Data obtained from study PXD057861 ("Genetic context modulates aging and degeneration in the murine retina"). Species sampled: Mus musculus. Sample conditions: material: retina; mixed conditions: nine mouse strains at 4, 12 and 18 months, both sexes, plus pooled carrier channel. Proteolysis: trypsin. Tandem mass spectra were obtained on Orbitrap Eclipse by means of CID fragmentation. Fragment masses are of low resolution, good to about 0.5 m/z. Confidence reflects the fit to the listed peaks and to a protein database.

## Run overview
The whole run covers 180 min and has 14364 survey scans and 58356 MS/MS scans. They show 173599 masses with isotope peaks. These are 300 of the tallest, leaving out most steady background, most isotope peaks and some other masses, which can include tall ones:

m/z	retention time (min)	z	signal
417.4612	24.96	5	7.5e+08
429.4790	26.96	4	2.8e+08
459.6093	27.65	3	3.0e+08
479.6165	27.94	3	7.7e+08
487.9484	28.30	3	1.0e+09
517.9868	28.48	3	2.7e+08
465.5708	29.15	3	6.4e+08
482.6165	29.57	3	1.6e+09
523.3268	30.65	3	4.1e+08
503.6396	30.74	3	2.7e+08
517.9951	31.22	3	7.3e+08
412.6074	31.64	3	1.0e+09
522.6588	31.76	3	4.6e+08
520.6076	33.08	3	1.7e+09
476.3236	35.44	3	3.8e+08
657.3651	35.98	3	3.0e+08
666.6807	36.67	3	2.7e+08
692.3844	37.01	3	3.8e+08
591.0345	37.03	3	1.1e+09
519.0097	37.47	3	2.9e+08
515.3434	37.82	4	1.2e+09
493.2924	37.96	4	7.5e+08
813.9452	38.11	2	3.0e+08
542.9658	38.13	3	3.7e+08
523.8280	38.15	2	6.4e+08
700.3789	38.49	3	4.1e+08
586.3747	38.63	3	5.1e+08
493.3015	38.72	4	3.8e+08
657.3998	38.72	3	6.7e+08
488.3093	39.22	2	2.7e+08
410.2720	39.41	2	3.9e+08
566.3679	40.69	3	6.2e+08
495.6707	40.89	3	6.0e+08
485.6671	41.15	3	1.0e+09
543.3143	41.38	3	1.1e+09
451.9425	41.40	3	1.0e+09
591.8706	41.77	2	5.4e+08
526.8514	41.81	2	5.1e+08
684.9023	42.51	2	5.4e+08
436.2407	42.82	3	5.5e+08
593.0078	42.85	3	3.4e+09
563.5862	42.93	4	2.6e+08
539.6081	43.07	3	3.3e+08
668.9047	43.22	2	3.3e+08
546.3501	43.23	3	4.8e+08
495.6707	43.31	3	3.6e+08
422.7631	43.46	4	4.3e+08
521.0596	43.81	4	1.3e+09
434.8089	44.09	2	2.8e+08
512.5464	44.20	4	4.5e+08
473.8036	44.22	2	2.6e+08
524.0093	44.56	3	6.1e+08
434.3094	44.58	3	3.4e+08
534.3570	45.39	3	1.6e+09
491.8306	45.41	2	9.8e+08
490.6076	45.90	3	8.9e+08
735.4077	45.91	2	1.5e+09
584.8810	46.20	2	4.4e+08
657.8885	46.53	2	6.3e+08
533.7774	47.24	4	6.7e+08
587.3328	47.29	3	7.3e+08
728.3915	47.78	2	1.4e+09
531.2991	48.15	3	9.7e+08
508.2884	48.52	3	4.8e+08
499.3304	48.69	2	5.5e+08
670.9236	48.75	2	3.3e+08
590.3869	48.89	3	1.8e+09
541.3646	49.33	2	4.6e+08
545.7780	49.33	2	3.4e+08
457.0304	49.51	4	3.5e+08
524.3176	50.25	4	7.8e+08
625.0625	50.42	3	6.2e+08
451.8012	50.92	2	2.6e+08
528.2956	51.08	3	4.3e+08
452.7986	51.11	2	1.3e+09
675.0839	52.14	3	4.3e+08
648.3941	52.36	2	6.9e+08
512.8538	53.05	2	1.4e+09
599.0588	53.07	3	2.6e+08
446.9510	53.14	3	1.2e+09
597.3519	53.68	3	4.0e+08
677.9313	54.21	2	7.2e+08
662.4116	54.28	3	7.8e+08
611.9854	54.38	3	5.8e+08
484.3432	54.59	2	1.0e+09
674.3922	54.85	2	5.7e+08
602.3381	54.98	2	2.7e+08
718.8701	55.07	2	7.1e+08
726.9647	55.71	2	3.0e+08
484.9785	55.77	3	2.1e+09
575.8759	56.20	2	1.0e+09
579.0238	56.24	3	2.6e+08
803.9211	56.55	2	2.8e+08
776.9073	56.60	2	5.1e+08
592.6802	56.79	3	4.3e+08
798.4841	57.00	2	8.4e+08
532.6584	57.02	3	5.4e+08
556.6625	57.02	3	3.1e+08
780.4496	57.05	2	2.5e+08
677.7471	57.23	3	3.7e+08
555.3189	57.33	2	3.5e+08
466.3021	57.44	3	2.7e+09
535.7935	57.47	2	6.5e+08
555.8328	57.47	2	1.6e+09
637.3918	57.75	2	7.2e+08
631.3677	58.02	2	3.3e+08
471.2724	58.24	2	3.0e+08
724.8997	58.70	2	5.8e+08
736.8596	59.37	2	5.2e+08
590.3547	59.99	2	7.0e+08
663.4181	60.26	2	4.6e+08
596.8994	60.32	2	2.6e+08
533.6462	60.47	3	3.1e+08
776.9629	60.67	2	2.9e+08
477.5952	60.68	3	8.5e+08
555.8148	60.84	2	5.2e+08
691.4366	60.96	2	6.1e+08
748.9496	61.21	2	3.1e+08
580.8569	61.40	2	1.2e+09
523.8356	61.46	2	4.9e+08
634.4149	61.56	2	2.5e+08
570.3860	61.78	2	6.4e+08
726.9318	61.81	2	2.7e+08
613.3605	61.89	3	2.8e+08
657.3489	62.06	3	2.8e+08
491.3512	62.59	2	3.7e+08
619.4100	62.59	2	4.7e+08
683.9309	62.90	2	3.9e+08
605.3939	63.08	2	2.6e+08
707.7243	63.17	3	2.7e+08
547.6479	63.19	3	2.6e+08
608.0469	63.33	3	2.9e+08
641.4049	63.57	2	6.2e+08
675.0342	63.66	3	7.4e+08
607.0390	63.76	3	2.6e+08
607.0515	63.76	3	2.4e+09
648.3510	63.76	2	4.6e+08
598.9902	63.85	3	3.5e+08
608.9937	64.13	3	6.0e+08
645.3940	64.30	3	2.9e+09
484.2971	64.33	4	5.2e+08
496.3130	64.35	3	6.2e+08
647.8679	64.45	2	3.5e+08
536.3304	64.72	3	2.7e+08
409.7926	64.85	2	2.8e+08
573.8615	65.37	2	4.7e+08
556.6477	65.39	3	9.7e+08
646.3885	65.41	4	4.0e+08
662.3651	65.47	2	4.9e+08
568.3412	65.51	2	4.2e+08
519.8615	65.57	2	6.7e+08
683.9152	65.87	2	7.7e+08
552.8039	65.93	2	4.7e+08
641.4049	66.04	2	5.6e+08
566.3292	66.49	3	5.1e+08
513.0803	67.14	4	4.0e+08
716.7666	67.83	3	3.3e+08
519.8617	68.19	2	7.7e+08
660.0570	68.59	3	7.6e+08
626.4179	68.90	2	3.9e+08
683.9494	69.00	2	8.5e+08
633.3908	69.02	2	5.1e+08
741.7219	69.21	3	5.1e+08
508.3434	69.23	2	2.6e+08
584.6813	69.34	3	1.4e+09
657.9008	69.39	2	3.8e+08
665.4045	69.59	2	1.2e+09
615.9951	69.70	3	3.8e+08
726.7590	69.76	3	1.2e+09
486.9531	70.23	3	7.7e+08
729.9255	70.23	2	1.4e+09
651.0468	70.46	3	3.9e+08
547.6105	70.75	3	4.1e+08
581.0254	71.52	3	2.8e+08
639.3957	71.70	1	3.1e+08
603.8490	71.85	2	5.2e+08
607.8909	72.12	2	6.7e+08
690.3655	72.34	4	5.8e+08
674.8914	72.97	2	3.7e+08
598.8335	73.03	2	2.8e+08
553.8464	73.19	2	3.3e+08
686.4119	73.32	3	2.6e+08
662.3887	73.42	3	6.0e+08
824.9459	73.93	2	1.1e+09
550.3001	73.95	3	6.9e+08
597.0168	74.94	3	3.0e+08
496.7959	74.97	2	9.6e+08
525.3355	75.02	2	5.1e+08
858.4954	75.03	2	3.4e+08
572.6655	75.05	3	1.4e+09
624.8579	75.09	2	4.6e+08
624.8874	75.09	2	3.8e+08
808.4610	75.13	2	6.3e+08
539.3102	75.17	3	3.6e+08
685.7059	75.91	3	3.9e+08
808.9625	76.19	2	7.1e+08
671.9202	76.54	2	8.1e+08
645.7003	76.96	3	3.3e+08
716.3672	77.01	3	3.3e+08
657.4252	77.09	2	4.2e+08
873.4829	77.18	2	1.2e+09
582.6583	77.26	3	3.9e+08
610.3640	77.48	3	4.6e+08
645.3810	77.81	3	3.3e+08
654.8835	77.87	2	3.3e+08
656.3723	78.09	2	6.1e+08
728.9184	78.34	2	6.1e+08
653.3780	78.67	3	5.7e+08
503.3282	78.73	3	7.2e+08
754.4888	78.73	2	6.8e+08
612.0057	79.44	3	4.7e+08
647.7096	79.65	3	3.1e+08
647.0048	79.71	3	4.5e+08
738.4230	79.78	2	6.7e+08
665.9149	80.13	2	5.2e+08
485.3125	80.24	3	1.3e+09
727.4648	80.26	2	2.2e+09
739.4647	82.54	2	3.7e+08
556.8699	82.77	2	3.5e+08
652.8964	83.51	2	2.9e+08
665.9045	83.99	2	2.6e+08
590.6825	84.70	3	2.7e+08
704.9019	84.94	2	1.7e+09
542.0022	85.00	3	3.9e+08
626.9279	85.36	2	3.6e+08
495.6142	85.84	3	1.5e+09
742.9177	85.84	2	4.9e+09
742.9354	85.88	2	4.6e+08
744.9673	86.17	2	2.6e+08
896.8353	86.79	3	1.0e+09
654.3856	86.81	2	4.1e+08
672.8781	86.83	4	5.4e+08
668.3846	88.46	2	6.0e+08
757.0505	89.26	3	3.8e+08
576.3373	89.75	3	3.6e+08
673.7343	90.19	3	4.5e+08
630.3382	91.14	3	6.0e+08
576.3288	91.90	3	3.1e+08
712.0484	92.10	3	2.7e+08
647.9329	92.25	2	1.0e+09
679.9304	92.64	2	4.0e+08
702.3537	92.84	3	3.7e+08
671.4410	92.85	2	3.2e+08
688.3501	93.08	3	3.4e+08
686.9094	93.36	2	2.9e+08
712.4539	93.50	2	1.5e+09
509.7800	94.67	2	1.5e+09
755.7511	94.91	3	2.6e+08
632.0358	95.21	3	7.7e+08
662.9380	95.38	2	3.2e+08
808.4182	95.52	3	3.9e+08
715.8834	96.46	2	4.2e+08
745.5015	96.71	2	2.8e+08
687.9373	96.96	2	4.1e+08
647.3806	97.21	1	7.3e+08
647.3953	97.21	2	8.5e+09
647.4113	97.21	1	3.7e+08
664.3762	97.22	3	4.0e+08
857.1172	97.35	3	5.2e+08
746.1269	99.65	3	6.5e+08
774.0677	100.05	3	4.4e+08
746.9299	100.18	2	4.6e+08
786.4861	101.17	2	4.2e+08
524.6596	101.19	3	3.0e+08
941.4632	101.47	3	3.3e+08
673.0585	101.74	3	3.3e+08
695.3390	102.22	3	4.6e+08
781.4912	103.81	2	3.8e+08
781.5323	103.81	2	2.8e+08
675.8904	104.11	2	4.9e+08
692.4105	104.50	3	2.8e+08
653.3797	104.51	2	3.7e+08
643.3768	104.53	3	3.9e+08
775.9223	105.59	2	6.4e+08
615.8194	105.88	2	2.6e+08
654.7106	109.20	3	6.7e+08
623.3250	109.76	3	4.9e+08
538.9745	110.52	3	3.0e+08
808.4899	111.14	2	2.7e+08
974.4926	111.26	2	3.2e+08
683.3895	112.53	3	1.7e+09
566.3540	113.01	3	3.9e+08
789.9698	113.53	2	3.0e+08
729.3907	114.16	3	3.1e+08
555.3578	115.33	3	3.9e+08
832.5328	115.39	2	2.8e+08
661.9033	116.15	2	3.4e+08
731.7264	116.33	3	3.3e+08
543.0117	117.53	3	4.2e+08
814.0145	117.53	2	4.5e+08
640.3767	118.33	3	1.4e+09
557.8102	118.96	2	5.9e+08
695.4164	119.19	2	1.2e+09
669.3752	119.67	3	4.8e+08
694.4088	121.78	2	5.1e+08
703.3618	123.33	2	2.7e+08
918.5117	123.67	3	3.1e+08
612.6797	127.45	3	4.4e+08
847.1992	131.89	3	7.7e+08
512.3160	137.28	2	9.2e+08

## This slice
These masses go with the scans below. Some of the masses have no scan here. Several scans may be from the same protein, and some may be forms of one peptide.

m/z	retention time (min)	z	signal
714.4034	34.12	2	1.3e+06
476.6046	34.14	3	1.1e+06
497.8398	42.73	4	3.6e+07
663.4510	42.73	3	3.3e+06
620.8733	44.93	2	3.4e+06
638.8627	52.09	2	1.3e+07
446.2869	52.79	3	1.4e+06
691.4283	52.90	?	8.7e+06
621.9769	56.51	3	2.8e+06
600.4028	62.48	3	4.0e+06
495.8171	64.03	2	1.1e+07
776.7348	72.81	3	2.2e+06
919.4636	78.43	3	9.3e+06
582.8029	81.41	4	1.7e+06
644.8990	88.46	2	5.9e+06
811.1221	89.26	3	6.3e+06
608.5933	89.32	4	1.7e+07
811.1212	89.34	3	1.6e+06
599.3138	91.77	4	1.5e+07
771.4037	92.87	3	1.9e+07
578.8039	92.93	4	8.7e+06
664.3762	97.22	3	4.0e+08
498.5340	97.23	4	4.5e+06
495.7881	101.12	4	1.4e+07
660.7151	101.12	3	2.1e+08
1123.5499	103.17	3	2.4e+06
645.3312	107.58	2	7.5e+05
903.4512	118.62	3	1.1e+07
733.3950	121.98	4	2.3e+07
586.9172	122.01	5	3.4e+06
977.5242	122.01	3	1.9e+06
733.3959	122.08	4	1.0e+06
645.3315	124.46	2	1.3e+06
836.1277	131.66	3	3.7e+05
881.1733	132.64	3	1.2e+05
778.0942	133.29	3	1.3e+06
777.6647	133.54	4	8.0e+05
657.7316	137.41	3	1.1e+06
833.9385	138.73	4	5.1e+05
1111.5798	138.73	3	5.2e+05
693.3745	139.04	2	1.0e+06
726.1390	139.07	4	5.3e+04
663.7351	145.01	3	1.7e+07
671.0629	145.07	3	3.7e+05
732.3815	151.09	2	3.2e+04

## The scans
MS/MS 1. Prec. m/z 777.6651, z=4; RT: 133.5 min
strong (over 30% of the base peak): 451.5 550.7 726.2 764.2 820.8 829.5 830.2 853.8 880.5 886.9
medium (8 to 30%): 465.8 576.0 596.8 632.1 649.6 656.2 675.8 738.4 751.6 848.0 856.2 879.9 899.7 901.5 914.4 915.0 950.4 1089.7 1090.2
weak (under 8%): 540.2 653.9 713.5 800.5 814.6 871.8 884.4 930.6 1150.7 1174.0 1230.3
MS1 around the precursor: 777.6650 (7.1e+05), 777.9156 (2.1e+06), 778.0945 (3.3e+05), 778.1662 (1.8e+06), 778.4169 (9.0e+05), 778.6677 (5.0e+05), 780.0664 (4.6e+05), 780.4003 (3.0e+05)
Likeliest peptide: (tmtpro)-AFTNPEDAC(cam)SFITSANFPALVVK(tmtpro)
ID confidence: confident
Other contenders: none close
Ion assignments: 451.5 y1; 550.7 y2; 576.0 b8 2+; 596.8 y8 2+; 632.1 y9 2+; 649.6 y3; 656.2 b9 2+; 675.8 y10 2+; 726.2 y11 2+; 738.4 b4; 764.2 b11-H2O 2+; 820.8 b12-H2O 2+; 829.5 b12 2+; 856.2 y13 2+; 879.9 b13 2+; 899.7 y14 2+; 930.6 y6; 1089.7 b17 2+; 1150.7 b8; 1230.3 b20 2+

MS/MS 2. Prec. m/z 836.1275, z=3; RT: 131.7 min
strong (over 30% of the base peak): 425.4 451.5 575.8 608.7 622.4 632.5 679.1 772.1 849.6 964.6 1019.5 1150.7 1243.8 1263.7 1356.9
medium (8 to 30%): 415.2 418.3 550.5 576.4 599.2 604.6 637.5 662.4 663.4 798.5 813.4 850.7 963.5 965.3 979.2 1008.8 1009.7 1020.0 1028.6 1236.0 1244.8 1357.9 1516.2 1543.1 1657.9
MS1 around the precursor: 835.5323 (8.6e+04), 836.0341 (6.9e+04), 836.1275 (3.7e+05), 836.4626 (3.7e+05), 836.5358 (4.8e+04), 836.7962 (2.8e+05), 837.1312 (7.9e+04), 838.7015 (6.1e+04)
Likeliest peptide: (tmtpro)-ISVGSDAD(-h2o)LVIWDPDSVK(tmtpro)
ID confidence: unlikely
Other contenders: (tmtpro)-ISVGSD(-h2o)ADLVIWDPDSVK(tmtpro) (unlikely); (tmtpro)-ISVGS(-h2o)DADLVIWDPDSVK(tmtpro) (unlikely)
The site of the modification is ambiguous.
Ion assignments under the best match: 418.3 b1; 425.4 y5 2+; 451.5 y1; 550.5 y2; 575.8 y7 2+; 604.6 b3; 622.4 b10 2+; 632.5 y8 2+; 637.5 y3; 679.1 b11 2+; 772.1 b12 2+; 813.4 y12-H2O 2+; 849.6 y5; 850.7 y5 isotope; 964.6 y6; 979.2 b16 2+; 1019.5 b17-H2O 2+; 1028.6 b17 2+; 1150.7 y7; 1243.8 b10; 1244.8 b10 isotope; 1263.7 y8; 1356.9 b11; 1357.9 b11 isotope; 1657.9 b13

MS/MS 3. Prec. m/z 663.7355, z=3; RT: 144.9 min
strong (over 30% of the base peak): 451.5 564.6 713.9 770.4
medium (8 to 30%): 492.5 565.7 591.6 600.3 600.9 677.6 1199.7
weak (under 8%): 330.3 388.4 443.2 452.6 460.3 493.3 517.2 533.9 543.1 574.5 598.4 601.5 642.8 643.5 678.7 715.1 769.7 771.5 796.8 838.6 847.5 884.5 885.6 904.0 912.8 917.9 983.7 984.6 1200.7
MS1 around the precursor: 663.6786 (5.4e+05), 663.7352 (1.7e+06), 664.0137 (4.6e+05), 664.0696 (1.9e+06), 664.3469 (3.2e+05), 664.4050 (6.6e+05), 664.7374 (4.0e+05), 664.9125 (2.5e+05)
Likeliest peptide: (tmtpro)-FVFDAVTDIIIK(tmtpro)
ID confidence: confident
Other contenders: none close
Ion assignments: 451.5 y1; 452.6 y1 isotope; 492.5 b6 2+; 533.9 b7-H2O 2+; 543.1 b7 2+; 564.6 y2; 565.7 y2 isotope; 591.6 b8-H2O 2+; 600.3 b8 2+; 677.6 y3; 678.7 y3 isotope; 713.9 b10 2+; 769.7 y11 2+; 770.4 b11 2+; 884.5 b5; 983.7 b6; 984.6 b6 isotope; 1199.7 b8; 1200.7 b8 isotope

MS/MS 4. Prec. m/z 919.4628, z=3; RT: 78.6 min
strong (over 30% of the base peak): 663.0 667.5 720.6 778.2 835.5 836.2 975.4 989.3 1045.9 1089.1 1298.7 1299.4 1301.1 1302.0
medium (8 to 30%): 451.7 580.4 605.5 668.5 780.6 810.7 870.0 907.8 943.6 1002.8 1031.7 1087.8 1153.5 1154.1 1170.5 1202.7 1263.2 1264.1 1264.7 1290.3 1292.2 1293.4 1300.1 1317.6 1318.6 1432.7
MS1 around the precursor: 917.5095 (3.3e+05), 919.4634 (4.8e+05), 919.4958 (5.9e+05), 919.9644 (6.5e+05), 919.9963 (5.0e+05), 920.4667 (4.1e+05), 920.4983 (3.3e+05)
Likeliest peptide: (tmtpro)-LK(tmtpro)DEDDDDDC(cam)FISEK(tmtpro)
ID confidence: confident
Other contenders: none close
Ion assignments: 580.4 y2; 605.5 b5 2+; 663.0 b6 2+; 667.5 y3; 668.5 y3 isotope; 720.6 b7 2+; 778.2 b8 2+; 780.6 y4; 835.5 b9 2+; 989.3 b11 2+; 1045.9 b12 2+; 1087.8 y6; 1089.1 b13 2+; 1153.5 b14 2+; 1170.5 y14 2+; 1202.7 y7; 1317.6 y8; 1318.6 y8 isotope; 1432.7 y9

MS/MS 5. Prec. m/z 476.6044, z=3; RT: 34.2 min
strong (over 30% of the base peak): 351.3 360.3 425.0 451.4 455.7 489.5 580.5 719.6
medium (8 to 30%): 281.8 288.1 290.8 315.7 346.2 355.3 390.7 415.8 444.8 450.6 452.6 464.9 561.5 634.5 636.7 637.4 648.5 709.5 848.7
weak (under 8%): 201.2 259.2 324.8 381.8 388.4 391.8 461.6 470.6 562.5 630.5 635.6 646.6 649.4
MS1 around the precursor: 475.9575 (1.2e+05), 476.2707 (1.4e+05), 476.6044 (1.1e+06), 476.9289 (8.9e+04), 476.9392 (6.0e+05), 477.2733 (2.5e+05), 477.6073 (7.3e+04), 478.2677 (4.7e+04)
Likeliest peptide: (tmtpro)-GAGASAEEK(tmtpro)
ID confidence: confident
Other contenders: none close
Ion assignments: 290.8 y2 2+; 324.8 b5 2+; 351.3 b6-H2O 2+; 355.3 y3 2+; 360.3 b6 2+; 381.8 y4-H2O 2+; 390.7 y4 2+; 415.8 b7-H2O 2+; 425.0 b7 2+; 451.4 y1; 452.6 y1 isotope; 489.5 b8 2+; 561.5 b4; 580.5 y2; 630.5 b5-H2O; 648.5 b5; 649.4 b5 isotope; 709.5 y3; 719.6 b6; 848.7 b7

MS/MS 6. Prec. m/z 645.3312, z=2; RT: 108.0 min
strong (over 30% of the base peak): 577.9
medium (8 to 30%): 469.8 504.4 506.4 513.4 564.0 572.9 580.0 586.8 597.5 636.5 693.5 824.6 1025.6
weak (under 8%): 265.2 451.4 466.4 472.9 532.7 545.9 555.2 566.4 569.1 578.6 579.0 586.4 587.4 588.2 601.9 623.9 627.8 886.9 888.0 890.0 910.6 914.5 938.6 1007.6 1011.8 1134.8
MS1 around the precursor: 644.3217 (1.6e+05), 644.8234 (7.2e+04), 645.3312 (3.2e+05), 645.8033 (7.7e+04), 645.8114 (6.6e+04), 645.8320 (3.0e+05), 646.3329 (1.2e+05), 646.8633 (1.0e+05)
Likeliest peptide: (tmtpro)-AM(ox)GIMNSFV
ID confidence: confident
Other contenders: none close
Ion assignments: 265.2 y2; 466.4 y4; 506.4 b2-NH3; 597.5 y5; 636.5 prec-H2O 2+; 693.5 b4; 824.6 b5; 910.6 a6; 914.5 y8; 938.6 b6; 1007.6 b7-H2O; 1025.6 b7

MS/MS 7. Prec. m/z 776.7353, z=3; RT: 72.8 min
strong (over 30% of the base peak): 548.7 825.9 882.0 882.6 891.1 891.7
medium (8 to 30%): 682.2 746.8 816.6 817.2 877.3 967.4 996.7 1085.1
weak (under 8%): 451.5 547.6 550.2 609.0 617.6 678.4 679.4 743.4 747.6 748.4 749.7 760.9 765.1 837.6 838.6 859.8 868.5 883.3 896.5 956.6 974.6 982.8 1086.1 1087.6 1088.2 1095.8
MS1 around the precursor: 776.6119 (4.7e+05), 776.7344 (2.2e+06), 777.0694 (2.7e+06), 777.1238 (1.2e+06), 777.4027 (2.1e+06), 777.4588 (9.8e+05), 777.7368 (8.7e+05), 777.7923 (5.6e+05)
Likeliest peptide: (tmtpro)-LM(ox)HMADTIEEGTMPK(tmtpro)
ID confidence: likely
Other contenders: (tmtpro)-LMHM(ox)ADTIEEGTMPK(tmtpro) (unlikely)
The site of the modification is ambiguous.
Ion assignments under the best match: 451.5 y1; 548.7 y7 2+ or y2; 617.6 b8 2+; 682.2 b9 2+; 746.8 b10 2+; 748.4 y11 2+; 816.6 b12-H2O 2+ or b4-NH3; 825.9 b12 2+; 837.6 y5; 838.6 y5 isotope; 882.6 y13 2+; 891.1 b13 2+; 1095.8 y7

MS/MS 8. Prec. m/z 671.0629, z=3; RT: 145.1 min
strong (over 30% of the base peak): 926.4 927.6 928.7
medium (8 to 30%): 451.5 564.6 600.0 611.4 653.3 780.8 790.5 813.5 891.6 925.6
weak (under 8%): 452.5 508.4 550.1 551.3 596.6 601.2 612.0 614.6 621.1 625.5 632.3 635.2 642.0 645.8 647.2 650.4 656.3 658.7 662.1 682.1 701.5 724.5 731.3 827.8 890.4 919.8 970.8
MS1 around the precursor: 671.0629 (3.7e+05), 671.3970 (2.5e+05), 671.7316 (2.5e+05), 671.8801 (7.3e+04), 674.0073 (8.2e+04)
Against scan 3, the neutral mass is about 21.98 Da heavier. Shared peaks include scan 3's y1. Shifted by that mass, divided by the ion's charge: scan 3's b8 2+ to 611.4, y11 2+ to 780.8.
Likeliest peptide: (tmtpro)-FVFDAVTDIIIK(tmtpro) + a sodium ion in place of a proton (+21.982 Da) (site open)
ID confidence: probable
Other contenders: none close
Ion assignments: 451.5 y1; 564.6 y2 or y7 2+; 600.0 y8 2+; 611.4 b8 2+; 780.8 y11 2+; 790.5 y4; 813.5 b4

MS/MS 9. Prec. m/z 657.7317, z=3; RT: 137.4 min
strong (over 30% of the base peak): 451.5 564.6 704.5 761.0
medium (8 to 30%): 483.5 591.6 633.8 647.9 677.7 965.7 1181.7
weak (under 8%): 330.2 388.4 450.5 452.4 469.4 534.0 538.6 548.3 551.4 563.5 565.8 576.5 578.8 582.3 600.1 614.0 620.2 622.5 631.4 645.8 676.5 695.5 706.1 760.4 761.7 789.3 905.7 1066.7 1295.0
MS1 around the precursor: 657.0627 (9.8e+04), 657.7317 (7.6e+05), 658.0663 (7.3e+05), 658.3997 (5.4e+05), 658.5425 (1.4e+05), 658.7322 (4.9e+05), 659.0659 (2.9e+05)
Against scan 3, the neutral mass is about 18.01 Da lighter. Recurring here: that scan's y1, y2 and y3. Shifted by that mass, divided by the ion's charge: scan 3's b6 to 965.7, b6 2+ to 483.5, b7 2+ to 534.0, b8 to 1181.7, b8 2+ to 591.6.
Likeliest peptide: (tmtpro)-FVFD(-h2o)AVTDIIIK(tmtpro)
ID confidence: probable
Other contenders: none close
Ion assignments: 451.5 y1; 452.4 b1; 483.5 b6 2+; 534.0 b7 2+; 551.4 b2; 564.6 y2; 582.3 b8-H2O 2+; 591.6 b8 2+; 647.9 b9 2+; 677.7 y3; 704.5 b10 2+; 905.7 y5; 965.7 b6; 1066.7 b7; 1181.7 b8

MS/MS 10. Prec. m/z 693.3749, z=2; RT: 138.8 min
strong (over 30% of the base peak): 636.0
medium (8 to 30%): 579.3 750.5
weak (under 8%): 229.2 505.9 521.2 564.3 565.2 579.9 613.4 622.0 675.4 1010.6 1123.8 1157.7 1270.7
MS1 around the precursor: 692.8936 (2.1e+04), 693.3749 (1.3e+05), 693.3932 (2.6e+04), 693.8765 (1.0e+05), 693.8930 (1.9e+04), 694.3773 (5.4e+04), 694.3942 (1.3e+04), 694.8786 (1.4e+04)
Likeliest peptide: (tmtpro)-STAWPYFLP
ID confidence: confident
Other contenders: none close
Ion assignments: 229.2 y2; 564.3 b3; 579.3 b7 2+; 750.5 b4; 1010.6 b6; 1157.7 b7; 1270.7 b8

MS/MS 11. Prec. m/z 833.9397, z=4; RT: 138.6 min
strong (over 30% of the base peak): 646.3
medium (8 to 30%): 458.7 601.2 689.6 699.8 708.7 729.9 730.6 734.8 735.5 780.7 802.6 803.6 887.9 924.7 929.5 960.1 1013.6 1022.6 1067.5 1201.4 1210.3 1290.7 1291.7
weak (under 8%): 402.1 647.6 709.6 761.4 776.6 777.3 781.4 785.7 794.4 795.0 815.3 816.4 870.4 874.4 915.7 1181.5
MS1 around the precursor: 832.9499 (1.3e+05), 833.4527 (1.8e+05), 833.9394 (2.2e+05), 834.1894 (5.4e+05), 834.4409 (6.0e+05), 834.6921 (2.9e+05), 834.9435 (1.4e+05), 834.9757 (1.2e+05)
Likeliest peptide: (tmtpro)-EALAIIGDINTATVSTPAPPPVDDSWLQH
ID confidence: probable
Other contenders: none close
Ion assignments: 458.7 b6 2+; 601.2 b9 2+; 689.6 b4; 708.7 b11 2+; 729.9 y13 2+; 780.7 y14 2+; 802.6 b5; 803.6 b5 isotope; 887.9 b15 2+; 915.7 b6; 1181.5 y22 2+; 1290.7 y11

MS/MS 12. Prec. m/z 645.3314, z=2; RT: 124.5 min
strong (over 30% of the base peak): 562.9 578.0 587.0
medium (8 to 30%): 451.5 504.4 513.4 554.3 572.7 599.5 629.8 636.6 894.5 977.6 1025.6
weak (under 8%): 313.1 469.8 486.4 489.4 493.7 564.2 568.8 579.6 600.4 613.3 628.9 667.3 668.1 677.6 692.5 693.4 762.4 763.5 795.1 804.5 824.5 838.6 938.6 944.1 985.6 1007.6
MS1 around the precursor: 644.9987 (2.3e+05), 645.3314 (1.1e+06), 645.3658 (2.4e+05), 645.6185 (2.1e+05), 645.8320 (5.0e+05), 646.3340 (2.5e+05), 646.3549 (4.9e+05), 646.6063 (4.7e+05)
Same precursor as scan 6, but 17 min later. A modification may sit on another residue here, which would move the fragments between the two sites. The peaks in common include that scan's b5, b6 and b7.
Likeliest peptide: (tmtpro)-AMGIM(ox)NSFV
ID confidence: probable
Other contenders: (tmtpro)-AM(ox)GIMNSFV (unlikely)
The site of the modification is ambiguous.
Ion assignments under the best match: 489.4 b2-H2O; 564.2 b3; 613.3 y5; 636.6 prec-H2O 2+; 677.6 b4; 824.5 b5; 938.6 b6; 1007.6 b7-H2O; 1025.6 b7

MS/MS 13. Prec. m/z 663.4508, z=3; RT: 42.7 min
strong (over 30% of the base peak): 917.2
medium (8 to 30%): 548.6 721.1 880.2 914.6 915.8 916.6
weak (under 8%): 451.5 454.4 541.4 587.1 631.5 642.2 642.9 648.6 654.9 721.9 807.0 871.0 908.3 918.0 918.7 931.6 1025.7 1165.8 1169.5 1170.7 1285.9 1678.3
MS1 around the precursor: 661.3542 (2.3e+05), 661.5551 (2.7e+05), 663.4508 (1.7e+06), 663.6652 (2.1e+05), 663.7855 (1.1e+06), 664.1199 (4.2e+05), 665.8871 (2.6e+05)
Likeliest peptide: (tmtpro)-AK(tmtpro)VTK(tmtpro)PK(tmtpro)
ID confidence: probable
Other contenders: none close
Ion assignments: 548.6 y2; 721.1 b5 2+

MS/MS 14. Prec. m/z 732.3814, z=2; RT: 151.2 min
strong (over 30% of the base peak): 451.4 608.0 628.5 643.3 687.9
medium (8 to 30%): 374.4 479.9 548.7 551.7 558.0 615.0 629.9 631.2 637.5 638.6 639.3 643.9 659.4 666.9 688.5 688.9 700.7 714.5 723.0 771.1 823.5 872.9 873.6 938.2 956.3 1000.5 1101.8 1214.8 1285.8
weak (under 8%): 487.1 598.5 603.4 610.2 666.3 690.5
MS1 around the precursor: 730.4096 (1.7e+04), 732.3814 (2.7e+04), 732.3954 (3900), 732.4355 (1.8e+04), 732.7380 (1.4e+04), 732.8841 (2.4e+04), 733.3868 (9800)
Likeliest peptide: (tmtpro)-YFLPFELAC(cam)
ID confidence: probable
Other contenders: none close
Ion assignments: 598.5 b2-NH3; 639.3 y5; 1101.8 b6; 1214.8 b7; 1285.8 b8

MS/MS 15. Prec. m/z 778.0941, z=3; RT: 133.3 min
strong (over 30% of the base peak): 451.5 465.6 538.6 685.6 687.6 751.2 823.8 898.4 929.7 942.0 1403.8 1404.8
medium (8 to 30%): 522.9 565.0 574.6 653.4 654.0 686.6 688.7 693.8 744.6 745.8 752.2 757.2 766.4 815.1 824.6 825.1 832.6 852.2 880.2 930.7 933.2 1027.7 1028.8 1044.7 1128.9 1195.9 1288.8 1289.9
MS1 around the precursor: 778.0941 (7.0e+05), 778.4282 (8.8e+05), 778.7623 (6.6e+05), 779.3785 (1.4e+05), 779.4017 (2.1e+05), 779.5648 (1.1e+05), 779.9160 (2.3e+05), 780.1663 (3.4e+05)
Likeliest peptide: (tmtpro)-IGVIGPWTC(cam)DPFFSK(tmtpro)
ID confidence: confident
Other contenders: none close
Ion assignments: 451.5 y1; 465.6 y5 2+; 522.9 y6 2+; 538.6 y2; 565.0 b8 2+; 574.6 b3; 653.4 y8 2+; 685.6 y3; 686.6 y3 isotope; 687.6 b4; 688.7 b4 isotope; 744.6 b5; 745.8 b5 isotope; 751.2 b11 2+; 823.8 y11 2+; 832.6 y4; 880.2 y12 2+; 898.4 b13 2+; 929.7 y5; 930.7 y5 isotope; 1027.7 b7 or y6-NH3; 1044.7 y6; 1128.9 b8; 1288.8 b9; 1289.9 b9 isotope; 1403.8 b10; 1404.8 b10 isotope

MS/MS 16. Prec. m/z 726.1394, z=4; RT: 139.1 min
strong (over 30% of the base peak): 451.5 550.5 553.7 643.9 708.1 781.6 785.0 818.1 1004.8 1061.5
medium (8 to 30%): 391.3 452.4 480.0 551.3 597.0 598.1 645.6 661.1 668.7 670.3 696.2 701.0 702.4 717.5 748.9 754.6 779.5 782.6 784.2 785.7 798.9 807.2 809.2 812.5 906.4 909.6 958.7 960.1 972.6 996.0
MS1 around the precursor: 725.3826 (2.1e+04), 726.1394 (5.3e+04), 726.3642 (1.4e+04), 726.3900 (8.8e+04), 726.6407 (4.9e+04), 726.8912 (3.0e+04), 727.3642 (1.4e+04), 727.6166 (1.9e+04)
Likeliest peptide: (tmtpro)-ELLNALFSNPM(ox)DDNLIC(cam)AVK(tmtpro)
ID confidence: possible
Other contenders: none close
Ion assignments: 451.5 y1; 452.4 y1 isotope; 550.5 y2; 553.7 b7 2+; 702.4 b10 2+; 781.6 y4; 782.6 y4 isotope; 958.7 b6; 972.6 y14 2+; 1004.8 b15 2+; 1061.5 b16 2+

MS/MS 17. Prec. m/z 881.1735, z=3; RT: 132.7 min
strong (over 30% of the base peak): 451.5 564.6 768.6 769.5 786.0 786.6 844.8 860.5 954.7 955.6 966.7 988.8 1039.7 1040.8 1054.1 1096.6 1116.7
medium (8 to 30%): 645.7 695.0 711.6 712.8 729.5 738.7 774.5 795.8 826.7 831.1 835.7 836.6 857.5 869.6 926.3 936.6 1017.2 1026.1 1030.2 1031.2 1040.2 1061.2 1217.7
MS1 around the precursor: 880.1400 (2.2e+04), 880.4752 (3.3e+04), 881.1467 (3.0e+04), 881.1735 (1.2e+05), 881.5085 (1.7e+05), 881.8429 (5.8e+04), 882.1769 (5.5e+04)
Likeliest peptide: (tmtpro)-NLIETIQTNGSLVAN(deam)GFLK(tmtpro)
ID confidence: probable
Other contenders: none close
Ion assignments: 451.5 y1; 564.6 y2; 695.0 b10 2+; 711.6 y3; 729.5 b11-H2O 2+; 738.7 b11 2+; 768.6 y4; 774.5 b4; 835.7 b13-H2O 2+; 844.8 b13 2+; 936.6 y6-H2O; 954.7 y6; 988.8 b6; 1039.7 b17 2+; 1116.7 b7; 1217.7 b8

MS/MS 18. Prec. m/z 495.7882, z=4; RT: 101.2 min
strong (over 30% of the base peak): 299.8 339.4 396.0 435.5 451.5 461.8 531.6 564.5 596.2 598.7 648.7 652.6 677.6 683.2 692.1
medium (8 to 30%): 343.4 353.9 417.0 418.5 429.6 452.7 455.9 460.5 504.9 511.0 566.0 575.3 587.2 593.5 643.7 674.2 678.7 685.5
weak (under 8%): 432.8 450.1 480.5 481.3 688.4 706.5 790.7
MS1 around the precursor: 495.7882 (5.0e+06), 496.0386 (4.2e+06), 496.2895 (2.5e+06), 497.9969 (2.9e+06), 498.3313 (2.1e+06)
Likeliest peptide: (tmtpro)-TTGIIETQFSFK(tmtpro)
ID confidence: confident
Other contenders: none close
Ion assignments: 343.4 y3 2+; 417.0 y4 2+; 451.5 y1; 460.5 b6 2+; 511.0 b7 2+; 531.6 y6 2+; 564.5 b3; 566.0 b8-H2O 2+; 575.3 b8 2+; 596.2 y7 2+; 598.7 y2; 643.7 y8-H2O 2+; 648.7 b9 2+; 652.6 y8 2+; 677.6 b4; 678.7 b4 isotope; 683.2 b10-H2O 2+; 685.5 y3; 692.1 b10 2+; 790.7 b5

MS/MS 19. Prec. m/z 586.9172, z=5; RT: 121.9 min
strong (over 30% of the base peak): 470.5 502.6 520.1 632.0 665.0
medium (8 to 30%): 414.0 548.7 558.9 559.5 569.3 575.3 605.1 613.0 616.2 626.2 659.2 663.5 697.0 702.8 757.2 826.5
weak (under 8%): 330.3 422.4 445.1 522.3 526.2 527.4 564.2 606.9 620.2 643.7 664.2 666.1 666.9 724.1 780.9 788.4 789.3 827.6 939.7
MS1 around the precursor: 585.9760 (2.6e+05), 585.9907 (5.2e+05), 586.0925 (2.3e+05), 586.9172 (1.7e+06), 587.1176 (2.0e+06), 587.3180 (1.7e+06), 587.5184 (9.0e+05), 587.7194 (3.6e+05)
Likeliest peptide: (tmtpro)-ASEAYLVGLFEDTNLC(cam)AIHAK(tmtpro)
ID confidence: confident
Other contenders: none close
Ion assignments: 330.3 y3 2+; 422.4 y5 2+; 470.5 b6 2+; 502.6 y6 2+; 520.1 b7 2+ or y11-H2O 3+; 522.3 y2; 526.2 y11 3+; 548.7 b8 2+; 558.9 y7 2+; 575.3 y12 3+; 605.1 b9 2+; 613.0 y13 3+; 616.2 y8 2+; 632.0 y14 3+; 663.5 b4; 665.0 y15 3+; 702.8 y16 3+; 724.1 y10 2+; 757.2 y17 3+; 788.4 y11 2+; 826.5 b5; 827.6 b5 isotope; 939.7 b6

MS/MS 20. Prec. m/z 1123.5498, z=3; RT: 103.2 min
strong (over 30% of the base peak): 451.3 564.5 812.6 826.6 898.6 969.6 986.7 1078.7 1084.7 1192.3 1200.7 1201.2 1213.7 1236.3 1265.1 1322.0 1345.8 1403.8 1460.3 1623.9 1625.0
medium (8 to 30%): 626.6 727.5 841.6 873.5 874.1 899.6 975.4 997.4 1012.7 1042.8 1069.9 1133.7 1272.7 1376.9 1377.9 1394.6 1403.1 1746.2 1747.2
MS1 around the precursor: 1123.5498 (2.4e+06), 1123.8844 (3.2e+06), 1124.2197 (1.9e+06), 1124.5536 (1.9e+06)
Likeliest peptide: (tmtpro)-AHLSIC(cam)FPDYDGPNTYEDAGNYIK(tmtpro)
ID confidence: confident
Other contenders: none close
Ion assignments: 451.3 y1; 564.5 y2; 626.6 b3; 727.5 y3; 812.6 b11 2+; 826.6 b5; 873.5 y13 2+; 898.6 y5; 899.6 y5 isotope; 969.6 y6; 986.7 b6; 997.4 b15 2+; 1012.7 y15 2+; 1069.9 y16 2+ or b16-H2O 2+; 1078.7 b16 2+; 1084.7 y7; 1133.7 b7; 1192.3 y18 2+; 1200.7 b18 2+; 1213.7 y8; 1236.3 b19 2+; 1322.0 b21 2+; 1345.8 b9; 1376.9 y9; 1377.9 y9 isotope; 1394.6 b22-H2O 2+ or b22-NH3 2+; 1403.1 b22 2+; 1623.9 b11; 1625.0 b11 isotope

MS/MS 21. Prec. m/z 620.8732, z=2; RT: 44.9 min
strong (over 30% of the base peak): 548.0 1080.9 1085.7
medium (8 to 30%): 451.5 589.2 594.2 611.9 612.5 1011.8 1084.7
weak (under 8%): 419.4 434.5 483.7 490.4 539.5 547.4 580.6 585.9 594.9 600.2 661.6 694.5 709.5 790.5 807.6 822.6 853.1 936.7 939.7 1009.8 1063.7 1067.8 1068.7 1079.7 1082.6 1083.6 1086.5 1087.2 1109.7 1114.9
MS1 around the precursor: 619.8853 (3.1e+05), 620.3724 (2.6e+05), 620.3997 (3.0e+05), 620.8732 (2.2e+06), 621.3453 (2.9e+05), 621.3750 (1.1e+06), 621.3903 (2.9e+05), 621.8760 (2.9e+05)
Likeliest peptide: no peptide assigned

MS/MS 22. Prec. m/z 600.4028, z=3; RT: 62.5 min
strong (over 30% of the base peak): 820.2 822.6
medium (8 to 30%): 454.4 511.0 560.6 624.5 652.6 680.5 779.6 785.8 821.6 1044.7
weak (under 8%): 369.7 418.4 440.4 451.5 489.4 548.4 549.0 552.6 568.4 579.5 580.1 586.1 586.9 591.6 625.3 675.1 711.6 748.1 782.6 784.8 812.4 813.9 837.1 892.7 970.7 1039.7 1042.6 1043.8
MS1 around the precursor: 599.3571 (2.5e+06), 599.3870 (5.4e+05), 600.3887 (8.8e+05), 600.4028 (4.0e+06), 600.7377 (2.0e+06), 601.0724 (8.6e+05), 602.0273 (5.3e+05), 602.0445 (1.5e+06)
Likeliest peptide: (tmtpro)-K(tmtpro)GILVQTK(tmtpro)
ID confidence: confident
Other contenders: none close
Ion assignments: 451.5 y1; 454.4 b3 2+; 511.0 b4 2+; 552.6 y2; 560.6 b5 2+; 624.5 b6 2+; 675.1 b7 2+; 680.5 y3; 779.6 y4; 892.7 y5; 1044.7 y7-H2O

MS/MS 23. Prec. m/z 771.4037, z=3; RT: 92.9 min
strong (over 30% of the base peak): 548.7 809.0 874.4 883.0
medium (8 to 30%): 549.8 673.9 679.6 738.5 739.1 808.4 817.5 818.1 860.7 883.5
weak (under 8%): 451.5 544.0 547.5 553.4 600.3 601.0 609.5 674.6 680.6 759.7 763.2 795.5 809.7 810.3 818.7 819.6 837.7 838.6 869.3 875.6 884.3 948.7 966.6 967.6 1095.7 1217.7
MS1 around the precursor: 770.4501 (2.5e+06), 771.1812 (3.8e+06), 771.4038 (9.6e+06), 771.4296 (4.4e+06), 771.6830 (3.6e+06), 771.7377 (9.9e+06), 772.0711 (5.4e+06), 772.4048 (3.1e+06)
Likeliest peptide: (tmtpro)-LMHMADTIEEGTMPK(tmtpro)
ID confidence: confident
Other contenders: none close
Ion assignments: 451.5 y1; 544.0 b7-H2O 2+; 548.7 y2 or y7 2+; 673.9 b9 2+; 679.6 y3; 680.6 y3 isotope; 738.5 b10 2+; 808.4 b12-H2O 2+; 817.5 b4 or b12 2+; 837.7 y5; 838.6 y5 isotope; 860.7 a5; 1095.7 y7; 1217.7 b8

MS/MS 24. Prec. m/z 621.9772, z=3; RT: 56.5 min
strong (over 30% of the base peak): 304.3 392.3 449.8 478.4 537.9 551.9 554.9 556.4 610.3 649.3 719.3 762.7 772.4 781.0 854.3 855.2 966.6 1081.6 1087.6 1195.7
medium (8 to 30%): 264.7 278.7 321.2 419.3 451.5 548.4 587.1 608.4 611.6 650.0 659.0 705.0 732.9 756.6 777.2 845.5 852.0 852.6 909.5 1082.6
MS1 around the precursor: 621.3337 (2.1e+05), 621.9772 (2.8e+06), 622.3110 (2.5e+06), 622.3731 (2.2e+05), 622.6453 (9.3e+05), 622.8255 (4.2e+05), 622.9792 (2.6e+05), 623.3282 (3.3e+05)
Likeliest peptide: (tmtpro)-GGHINDGFLTEDER
ID confidence: confident
Other contenders: none close
Ion assignments: 278.7 b3 2+; 304.3 y2; 392.3 b5 2+; 419.3 y3 or b2; 449.8 b6 2+; 478.4 b7 2+; 548.4 y4; 551.9 b8 2+; 556.4 b3; 608.4 b9 2+; 649.3 y5; 650.0 b10-H2O 2+; 659.0 b10 2+; 781.0 b12 2+; 845.5 b13 2+; 909.5 y7; 966.6 y8; 1081.6 y9; 1082.6 y9 isotope; 1195.7 y10

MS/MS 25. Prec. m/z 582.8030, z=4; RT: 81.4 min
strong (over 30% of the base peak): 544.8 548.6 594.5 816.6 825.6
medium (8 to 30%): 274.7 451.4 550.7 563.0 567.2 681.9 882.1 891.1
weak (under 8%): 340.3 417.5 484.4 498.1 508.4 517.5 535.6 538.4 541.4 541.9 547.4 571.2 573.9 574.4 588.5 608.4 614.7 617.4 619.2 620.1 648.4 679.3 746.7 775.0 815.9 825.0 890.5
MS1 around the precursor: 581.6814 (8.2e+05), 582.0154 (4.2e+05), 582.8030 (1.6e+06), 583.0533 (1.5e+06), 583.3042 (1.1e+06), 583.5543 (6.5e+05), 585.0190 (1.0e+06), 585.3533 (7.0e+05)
Relative to scan 23, this peptide measures about 15.99 Da heavier. Recurring here: scan 23's y1 and y3. Shifted by that mass, divided by the ion's charge: scan 23's b9 2+ to 681.9.
Likeliest peptide: (tmtpro)-LMHM(ox)ADTIEEGTMPK(tmtpro)
ID confidence: possible
Other contenders: (tmtpro)-LM(ox)HMADTIEEGTMPK(tmtpro) (possible)
The site of the modification is ambiguous.
Ion assignments under the best match: 274.7 y2 2+; 340.3 y3 2+; 451.4 y1; 548.6 y7 2+ or y2; 617.4 b8 2+; 679.3 y3; 681.9 b9 2+; 775.0 b11 2+; 816.6 b12-H2O 2+; 825.6 b12 2+; 882.1 b13-H2O 2+ or y13-NH3 2+; 890.5 y13 2+; 891.1 b13 2+

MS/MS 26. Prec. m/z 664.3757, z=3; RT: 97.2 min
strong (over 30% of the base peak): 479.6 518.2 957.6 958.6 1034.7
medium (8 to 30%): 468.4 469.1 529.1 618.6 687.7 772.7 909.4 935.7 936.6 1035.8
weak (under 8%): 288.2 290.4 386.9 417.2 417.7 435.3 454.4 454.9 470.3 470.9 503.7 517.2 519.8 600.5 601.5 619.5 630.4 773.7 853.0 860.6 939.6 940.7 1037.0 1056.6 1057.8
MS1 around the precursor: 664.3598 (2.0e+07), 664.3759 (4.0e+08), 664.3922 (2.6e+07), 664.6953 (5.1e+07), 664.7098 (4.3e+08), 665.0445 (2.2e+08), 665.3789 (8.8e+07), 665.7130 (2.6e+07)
Likeliest peptide: (tmtpro)-LVTPGYVPTEQDVLR
ID confidence: confident
Other contenders: none close
Ion assignments: 468.4 b6 2+; 479.6 y8 2+; 518.2 b7 2+; 529.1 y9 2+; 600.5 b3-H2O; 601.5 b3-H2O isotope; 618.6 b3; 619.5 b3 isotope; 630.4 y5; 687.7 y12 2+; 772.7 b5; 773.7 b5 isotope; 860.6 y7; 909.4 b14 2+; 935.7 b6; 936.6 b6 isotope; 939.6 y8-H2O; 940.7 y8-H2O isotope; 957.6 y8; 958.6 y8 isotope; 1034.7 b7; 1035.8 b7 isotope; 1056.6 y9; 1057.8 y9 isotope

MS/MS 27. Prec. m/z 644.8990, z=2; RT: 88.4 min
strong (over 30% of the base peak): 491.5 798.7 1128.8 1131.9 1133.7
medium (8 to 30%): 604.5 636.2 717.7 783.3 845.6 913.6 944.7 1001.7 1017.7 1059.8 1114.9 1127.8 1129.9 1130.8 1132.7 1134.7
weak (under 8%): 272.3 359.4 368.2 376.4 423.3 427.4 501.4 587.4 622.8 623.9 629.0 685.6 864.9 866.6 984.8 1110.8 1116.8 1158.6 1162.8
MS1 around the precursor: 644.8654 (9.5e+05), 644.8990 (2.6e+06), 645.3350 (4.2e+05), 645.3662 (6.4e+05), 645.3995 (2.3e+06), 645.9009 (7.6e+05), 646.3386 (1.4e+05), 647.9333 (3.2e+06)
Likeliest peptide: (tmtpro)-ADILQVGLR
ID confidence: confident
Other contenders: none close
Ion assignments: 376.4 b1; 427.4 y4-NH3; 491.5 b2; 604.5 b3; 636.2 prec-H2O 2+; 685.6 y6; 717.7 b4; 798.7 y7; 845.6 b5; 913.6 y8; 944.7 b6; 984.8 b7-NH3; 1001.7 b7; 1114.9 b8

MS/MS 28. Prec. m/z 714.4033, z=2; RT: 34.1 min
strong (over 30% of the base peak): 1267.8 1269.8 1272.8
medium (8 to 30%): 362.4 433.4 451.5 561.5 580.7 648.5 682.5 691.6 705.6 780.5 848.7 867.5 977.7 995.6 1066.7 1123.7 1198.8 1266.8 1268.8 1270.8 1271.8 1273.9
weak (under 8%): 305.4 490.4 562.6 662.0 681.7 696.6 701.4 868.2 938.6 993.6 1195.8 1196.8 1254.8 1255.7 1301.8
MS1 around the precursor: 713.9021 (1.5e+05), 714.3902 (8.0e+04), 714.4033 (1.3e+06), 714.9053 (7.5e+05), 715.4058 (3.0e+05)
The same neutral mass as scan 5, at another charge and at about the same time. The peaks in common include scan 5's b4, b5, y1 and y2.
Likeliest peptide: (tmtpro)-GAGASAEEK(tmtpro)
ID confidence: confident
Other contenders: none close
Ion assignments: 362.4 b1; 433.4 b2; 451.5 y1; 490.4 b3; 561.5 b4; 562.6 b4 isotope; 580.7 y2; 648.5 b5; 701.4 b6-H2O; 705.6 prec-H2O 2+; 780.5 y4; 867.5 y5; 938.6 y6; 977.7 b8 or y7-H2O; 995.6 y7; 1066.7 y8

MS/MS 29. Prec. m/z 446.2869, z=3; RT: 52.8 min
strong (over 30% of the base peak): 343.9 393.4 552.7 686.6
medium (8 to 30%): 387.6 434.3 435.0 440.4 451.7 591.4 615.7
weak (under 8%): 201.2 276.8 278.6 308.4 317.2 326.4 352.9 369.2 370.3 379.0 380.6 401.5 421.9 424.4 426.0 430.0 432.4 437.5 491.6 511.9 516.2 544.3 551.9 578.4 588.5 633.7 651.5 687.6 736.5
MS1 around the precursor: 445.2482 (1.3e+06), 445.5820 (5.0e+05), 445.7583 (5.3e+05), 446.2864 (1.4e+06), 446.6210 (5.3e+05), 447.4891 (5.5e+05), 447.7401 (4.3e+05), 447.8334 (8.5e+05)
Likeliest peptide: (tmtpro)-PAAAAVTK(tmtpro)
ID confidence: confident
Other contenders: none close
Ion assignments: 343.9 b5 2+; 393.4 b6 2+; 435.0 b7-H2O 2+; 451.7 y1; 552.7 y2; 615.7 b4; 633.7 y3-H2O; 686.6 b5; 687.6 b5 isotope

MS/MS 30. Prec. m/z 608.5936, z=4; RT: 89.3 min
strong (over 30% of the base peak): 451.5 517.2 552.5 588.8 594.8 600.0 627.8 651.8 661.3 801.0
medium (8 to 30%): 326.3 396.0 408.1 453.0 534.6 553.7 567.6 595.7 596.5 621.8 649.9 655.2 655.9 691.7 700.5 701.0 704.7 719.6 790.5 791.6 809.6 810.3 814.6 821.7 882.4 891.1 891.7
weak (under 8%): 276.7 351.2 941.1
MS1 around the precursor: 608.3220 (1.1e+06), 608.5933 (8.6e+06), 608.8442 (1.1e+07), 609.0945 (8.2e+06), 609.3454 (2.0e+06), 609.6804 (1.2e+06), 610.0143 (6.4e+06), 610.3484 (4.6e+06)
Likeliest peptide: (tmtpro)-SITIANQTNC(cam)PLYVTK(tmtpro)
ID confidence: confident
Other contenders: none close
Ion assignments: 276.7 y2 2+; 326.3 y3 2+; 408.1 y4 2+; 451.5 y1; 517.2 b7 2+; 552.5 y2; 553.7 y2 isotope; 567.6 b8 2+; 649.9 y8 2+; 700.5 y9 2+; 704.7 b10 2+; 719.6 b4; 790.5 b5; 791.6 b5 isotope; 809.6 b12 2+; 814.6 y4; 821.7 y11 2+; 891.1 b13 2+

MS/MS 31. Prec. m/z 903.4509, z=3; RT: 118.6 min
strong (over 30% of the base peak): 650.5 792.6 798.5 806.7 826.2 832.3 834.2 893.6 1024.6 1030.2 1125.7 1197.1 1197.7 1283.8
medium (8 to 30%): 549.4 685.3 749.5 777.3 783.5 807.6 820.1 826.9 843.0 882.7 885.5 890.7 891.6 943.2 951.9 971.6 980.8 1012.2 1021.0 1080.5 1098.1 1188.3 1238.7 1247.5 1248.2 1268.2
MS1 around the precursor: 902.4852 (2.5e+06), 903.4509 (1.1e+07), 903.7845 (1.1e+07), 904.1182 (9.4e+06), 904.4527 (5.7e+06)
Likeliest peptide: not identified

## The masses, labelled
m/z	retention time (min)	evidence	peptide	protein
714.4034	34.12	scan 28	(tmtpro)-GAGASAEEK(tmtpro)	Gnat1
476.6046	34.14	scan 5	(tmtpro)-GAGASAEEK(tmtpro)	Gnat1
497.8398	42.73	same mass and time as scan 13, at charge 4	(tmtpro)-AK(tmtpro)VTK(tmtpro)PK(tmtpro)	H1-2 (or a close relative)
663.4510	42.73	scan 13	(tmtpro)-AK(tmtpro)VTK(tmtpro)PK(tmtpro)	H1-2 (or a close relative)
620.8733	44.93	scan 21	unknown	-
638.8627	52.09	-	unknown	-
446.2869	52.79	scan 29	(tmtpro)-PAAAAVTK(tmtpro)	H1-2
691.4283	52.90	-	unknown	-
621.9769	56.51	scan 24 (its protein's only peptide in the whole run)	(tmtpro)-GGHINDGFLTEDER	Cltrn (rests on one peptide)
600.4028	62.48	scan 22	(tmtpro)-K(tmtpro)GILVQTK(tmtpro)	H1-2
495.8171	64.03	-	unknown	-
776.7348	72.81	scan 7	(tmtpro)-LM(ox)HMADTIEEGTMPK(tmtpro) (site uncertain)	Gnat1
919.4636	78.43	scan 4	(tmtpro)-LK(tmtpro)DEDDDDDC(cam)FISEK(tmtpro)	Smchd1
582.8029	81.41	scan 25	(tmtpro)-LMHM(ox)ADTIEEGTMPK(tmtpro) (site uncertain)	Gnat1
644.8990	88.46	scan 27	(tmtpro)-ADILQVGLR	Paip1
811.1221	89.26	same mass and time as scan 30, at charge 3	(tmtpro)-SITIANQTNC(cam)PLYVTK(tmtpro)	Dpysl2
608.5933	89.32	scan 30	(tmtpro)-SITIANQTNC(cam)PLYVTK(tmtpro)	Dpysl2
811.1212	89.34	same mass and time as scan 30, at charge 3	(tmtpro)-SITIANQTNC(cam)PLYVTK(tmtpro)	Dpysl2
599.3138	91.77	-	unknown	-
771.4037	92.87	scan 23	(tmtpro)-LMHMADTIEEGTMPK(tmtpro)	Gnat1
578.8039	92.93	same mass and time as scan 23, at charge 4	(tmtpro)-LMHMADTIEEGTMPK(tmtpro)	Gnat1
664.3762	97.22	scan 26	(tmtpro)-LVTPGYVPTEQDVLR	Gnat1
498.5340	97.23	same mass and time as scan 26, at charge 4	(tmtpro)-LVTPGYVPTEQDVLR	Gnat1
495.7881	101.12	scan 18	(tmtpro)-TTGIIETQFSFK(tmtpro)	Gnat1 (or a close relative)
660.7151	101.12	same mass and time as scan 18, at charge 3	(tmtpro)-TTGIIETQFSFK(tmtpro)	Gnat1 (or a close relative)
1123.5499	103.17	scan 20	(tmtpro)-AHLSIC(cam)FPDYDGPNTYEDAGNYIK(tmtpro)	Gnat1
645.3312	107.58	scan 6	(tmtpro)-AM(ox)GIMNSFV	H2bc4 (or a close relative)
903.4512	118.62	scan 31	unknown	-
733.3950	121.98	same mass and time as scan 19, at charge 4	(tmtpro)-ASEAYLVGLFEDTNLC(cam)AIHAK(tmtpro)	H3-3a (or a close relative)
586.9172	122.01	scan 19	(tmtpro)-ASEAYLVGLFEDTNLC(cam)AIHAK(tmtpro)	H3-3a (or a close relative)
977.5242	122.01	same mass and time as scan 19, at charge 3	(tmtpro)-ASEAYLVGLFEDTNLC(cam)AIHAK(tmtpro)	H3-3a (or a close relative)
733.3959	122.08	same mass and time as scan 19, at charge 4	(tmtpro)-ASEAYLVGLFEDTNLC(cam)AIHAK(tmtpro)	H3-3a (or a close relative)
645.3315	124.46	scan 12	(tmtpro)-AMGIM(ox)NSFV (site uncertain)	H2bc4 (or a close relative)
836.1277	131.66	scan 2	(tmtpro)-ISVGSDAD(-h2o)LVIWDPDSVK(tmtpro) (only a guess)	Dpysl2, if the peptide is right
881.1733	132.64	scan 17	(tmtpro)-NLIETIQTNGSLVAN(deam)GFLK(tmtpro)	Gart
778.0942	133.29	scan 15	(tmtpro)-IGVIGPWTC(cam)DPFFSK(tmtpro)	Gucy2f
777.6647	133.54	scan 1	(tmtpro)-AFTNPEDAC(cam)SFITSANFPALVVK(tmtpro)	Gart
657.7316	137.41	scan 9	(tmtpro)-FVFD(-h2o)AVTDIIIK(tmtpro)	Gnat1 (or a close relative)
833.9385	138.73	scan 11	(tmtpro)-EALAIIGDINTATVSTPAPPPVDDSWLQH	Dnm3
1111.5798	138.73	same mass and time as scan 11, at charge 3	(tmtpro)-EALAIIGDINTATVSTPAPPPVDDSWLQH	Dnm3
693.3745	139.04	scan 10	(tmtpro)-STAWPYFLP	Atp6v1h
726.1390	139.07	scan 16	(tmtpro)-ELLNALFSNPM(ox)DDNLIC(cam)AVK(tmtpro) (uncertain)	Paip1, if the peptide is right
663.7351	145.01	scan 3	(tmtpro)-FVFDAVTDIIIK(tmtpro)	Gnat1 (or a close relative)
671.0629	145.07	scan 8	(tmtpro)-FVFDAVTDIIIK(tmtpro) plus a sodium ion in place of a proton (+21.982 Da), site not determined	Gnat1 (or a close relative)
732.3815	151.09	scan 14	(tmtpro)-YFLPFELAC(cam)	Arfgef2 (or a close relative)

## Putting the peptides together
- Scans 1 and 17: 2 peptides of Trifunctional purine biosynthetic protein adenosine-3 (Gart, Q64737). These scans cover residues 126-148 and 780-798 of its 1010 residues.
- Scans 3, 5, 7, 8, 9, 18, 20, 23, 25, 26 and 28: 6 peptides of Guanine nucleotide-binding protein G(t) subunit alpha-1 (Gnat1, P20612). These scans cover residues 2-10, 103-117, 158-172, 177-188, 277-300 and 330-341 of its 350 residues. 2 of the peptides could also come from a close relative.
- Scans 13, 22 and 29: 3 peptides of Histone H1.2 (H1-2, P15864). These scans cover residues 90-97, 161-168 and 177-183 of its 212 residues. 1 of the peptides could also come from a close relative.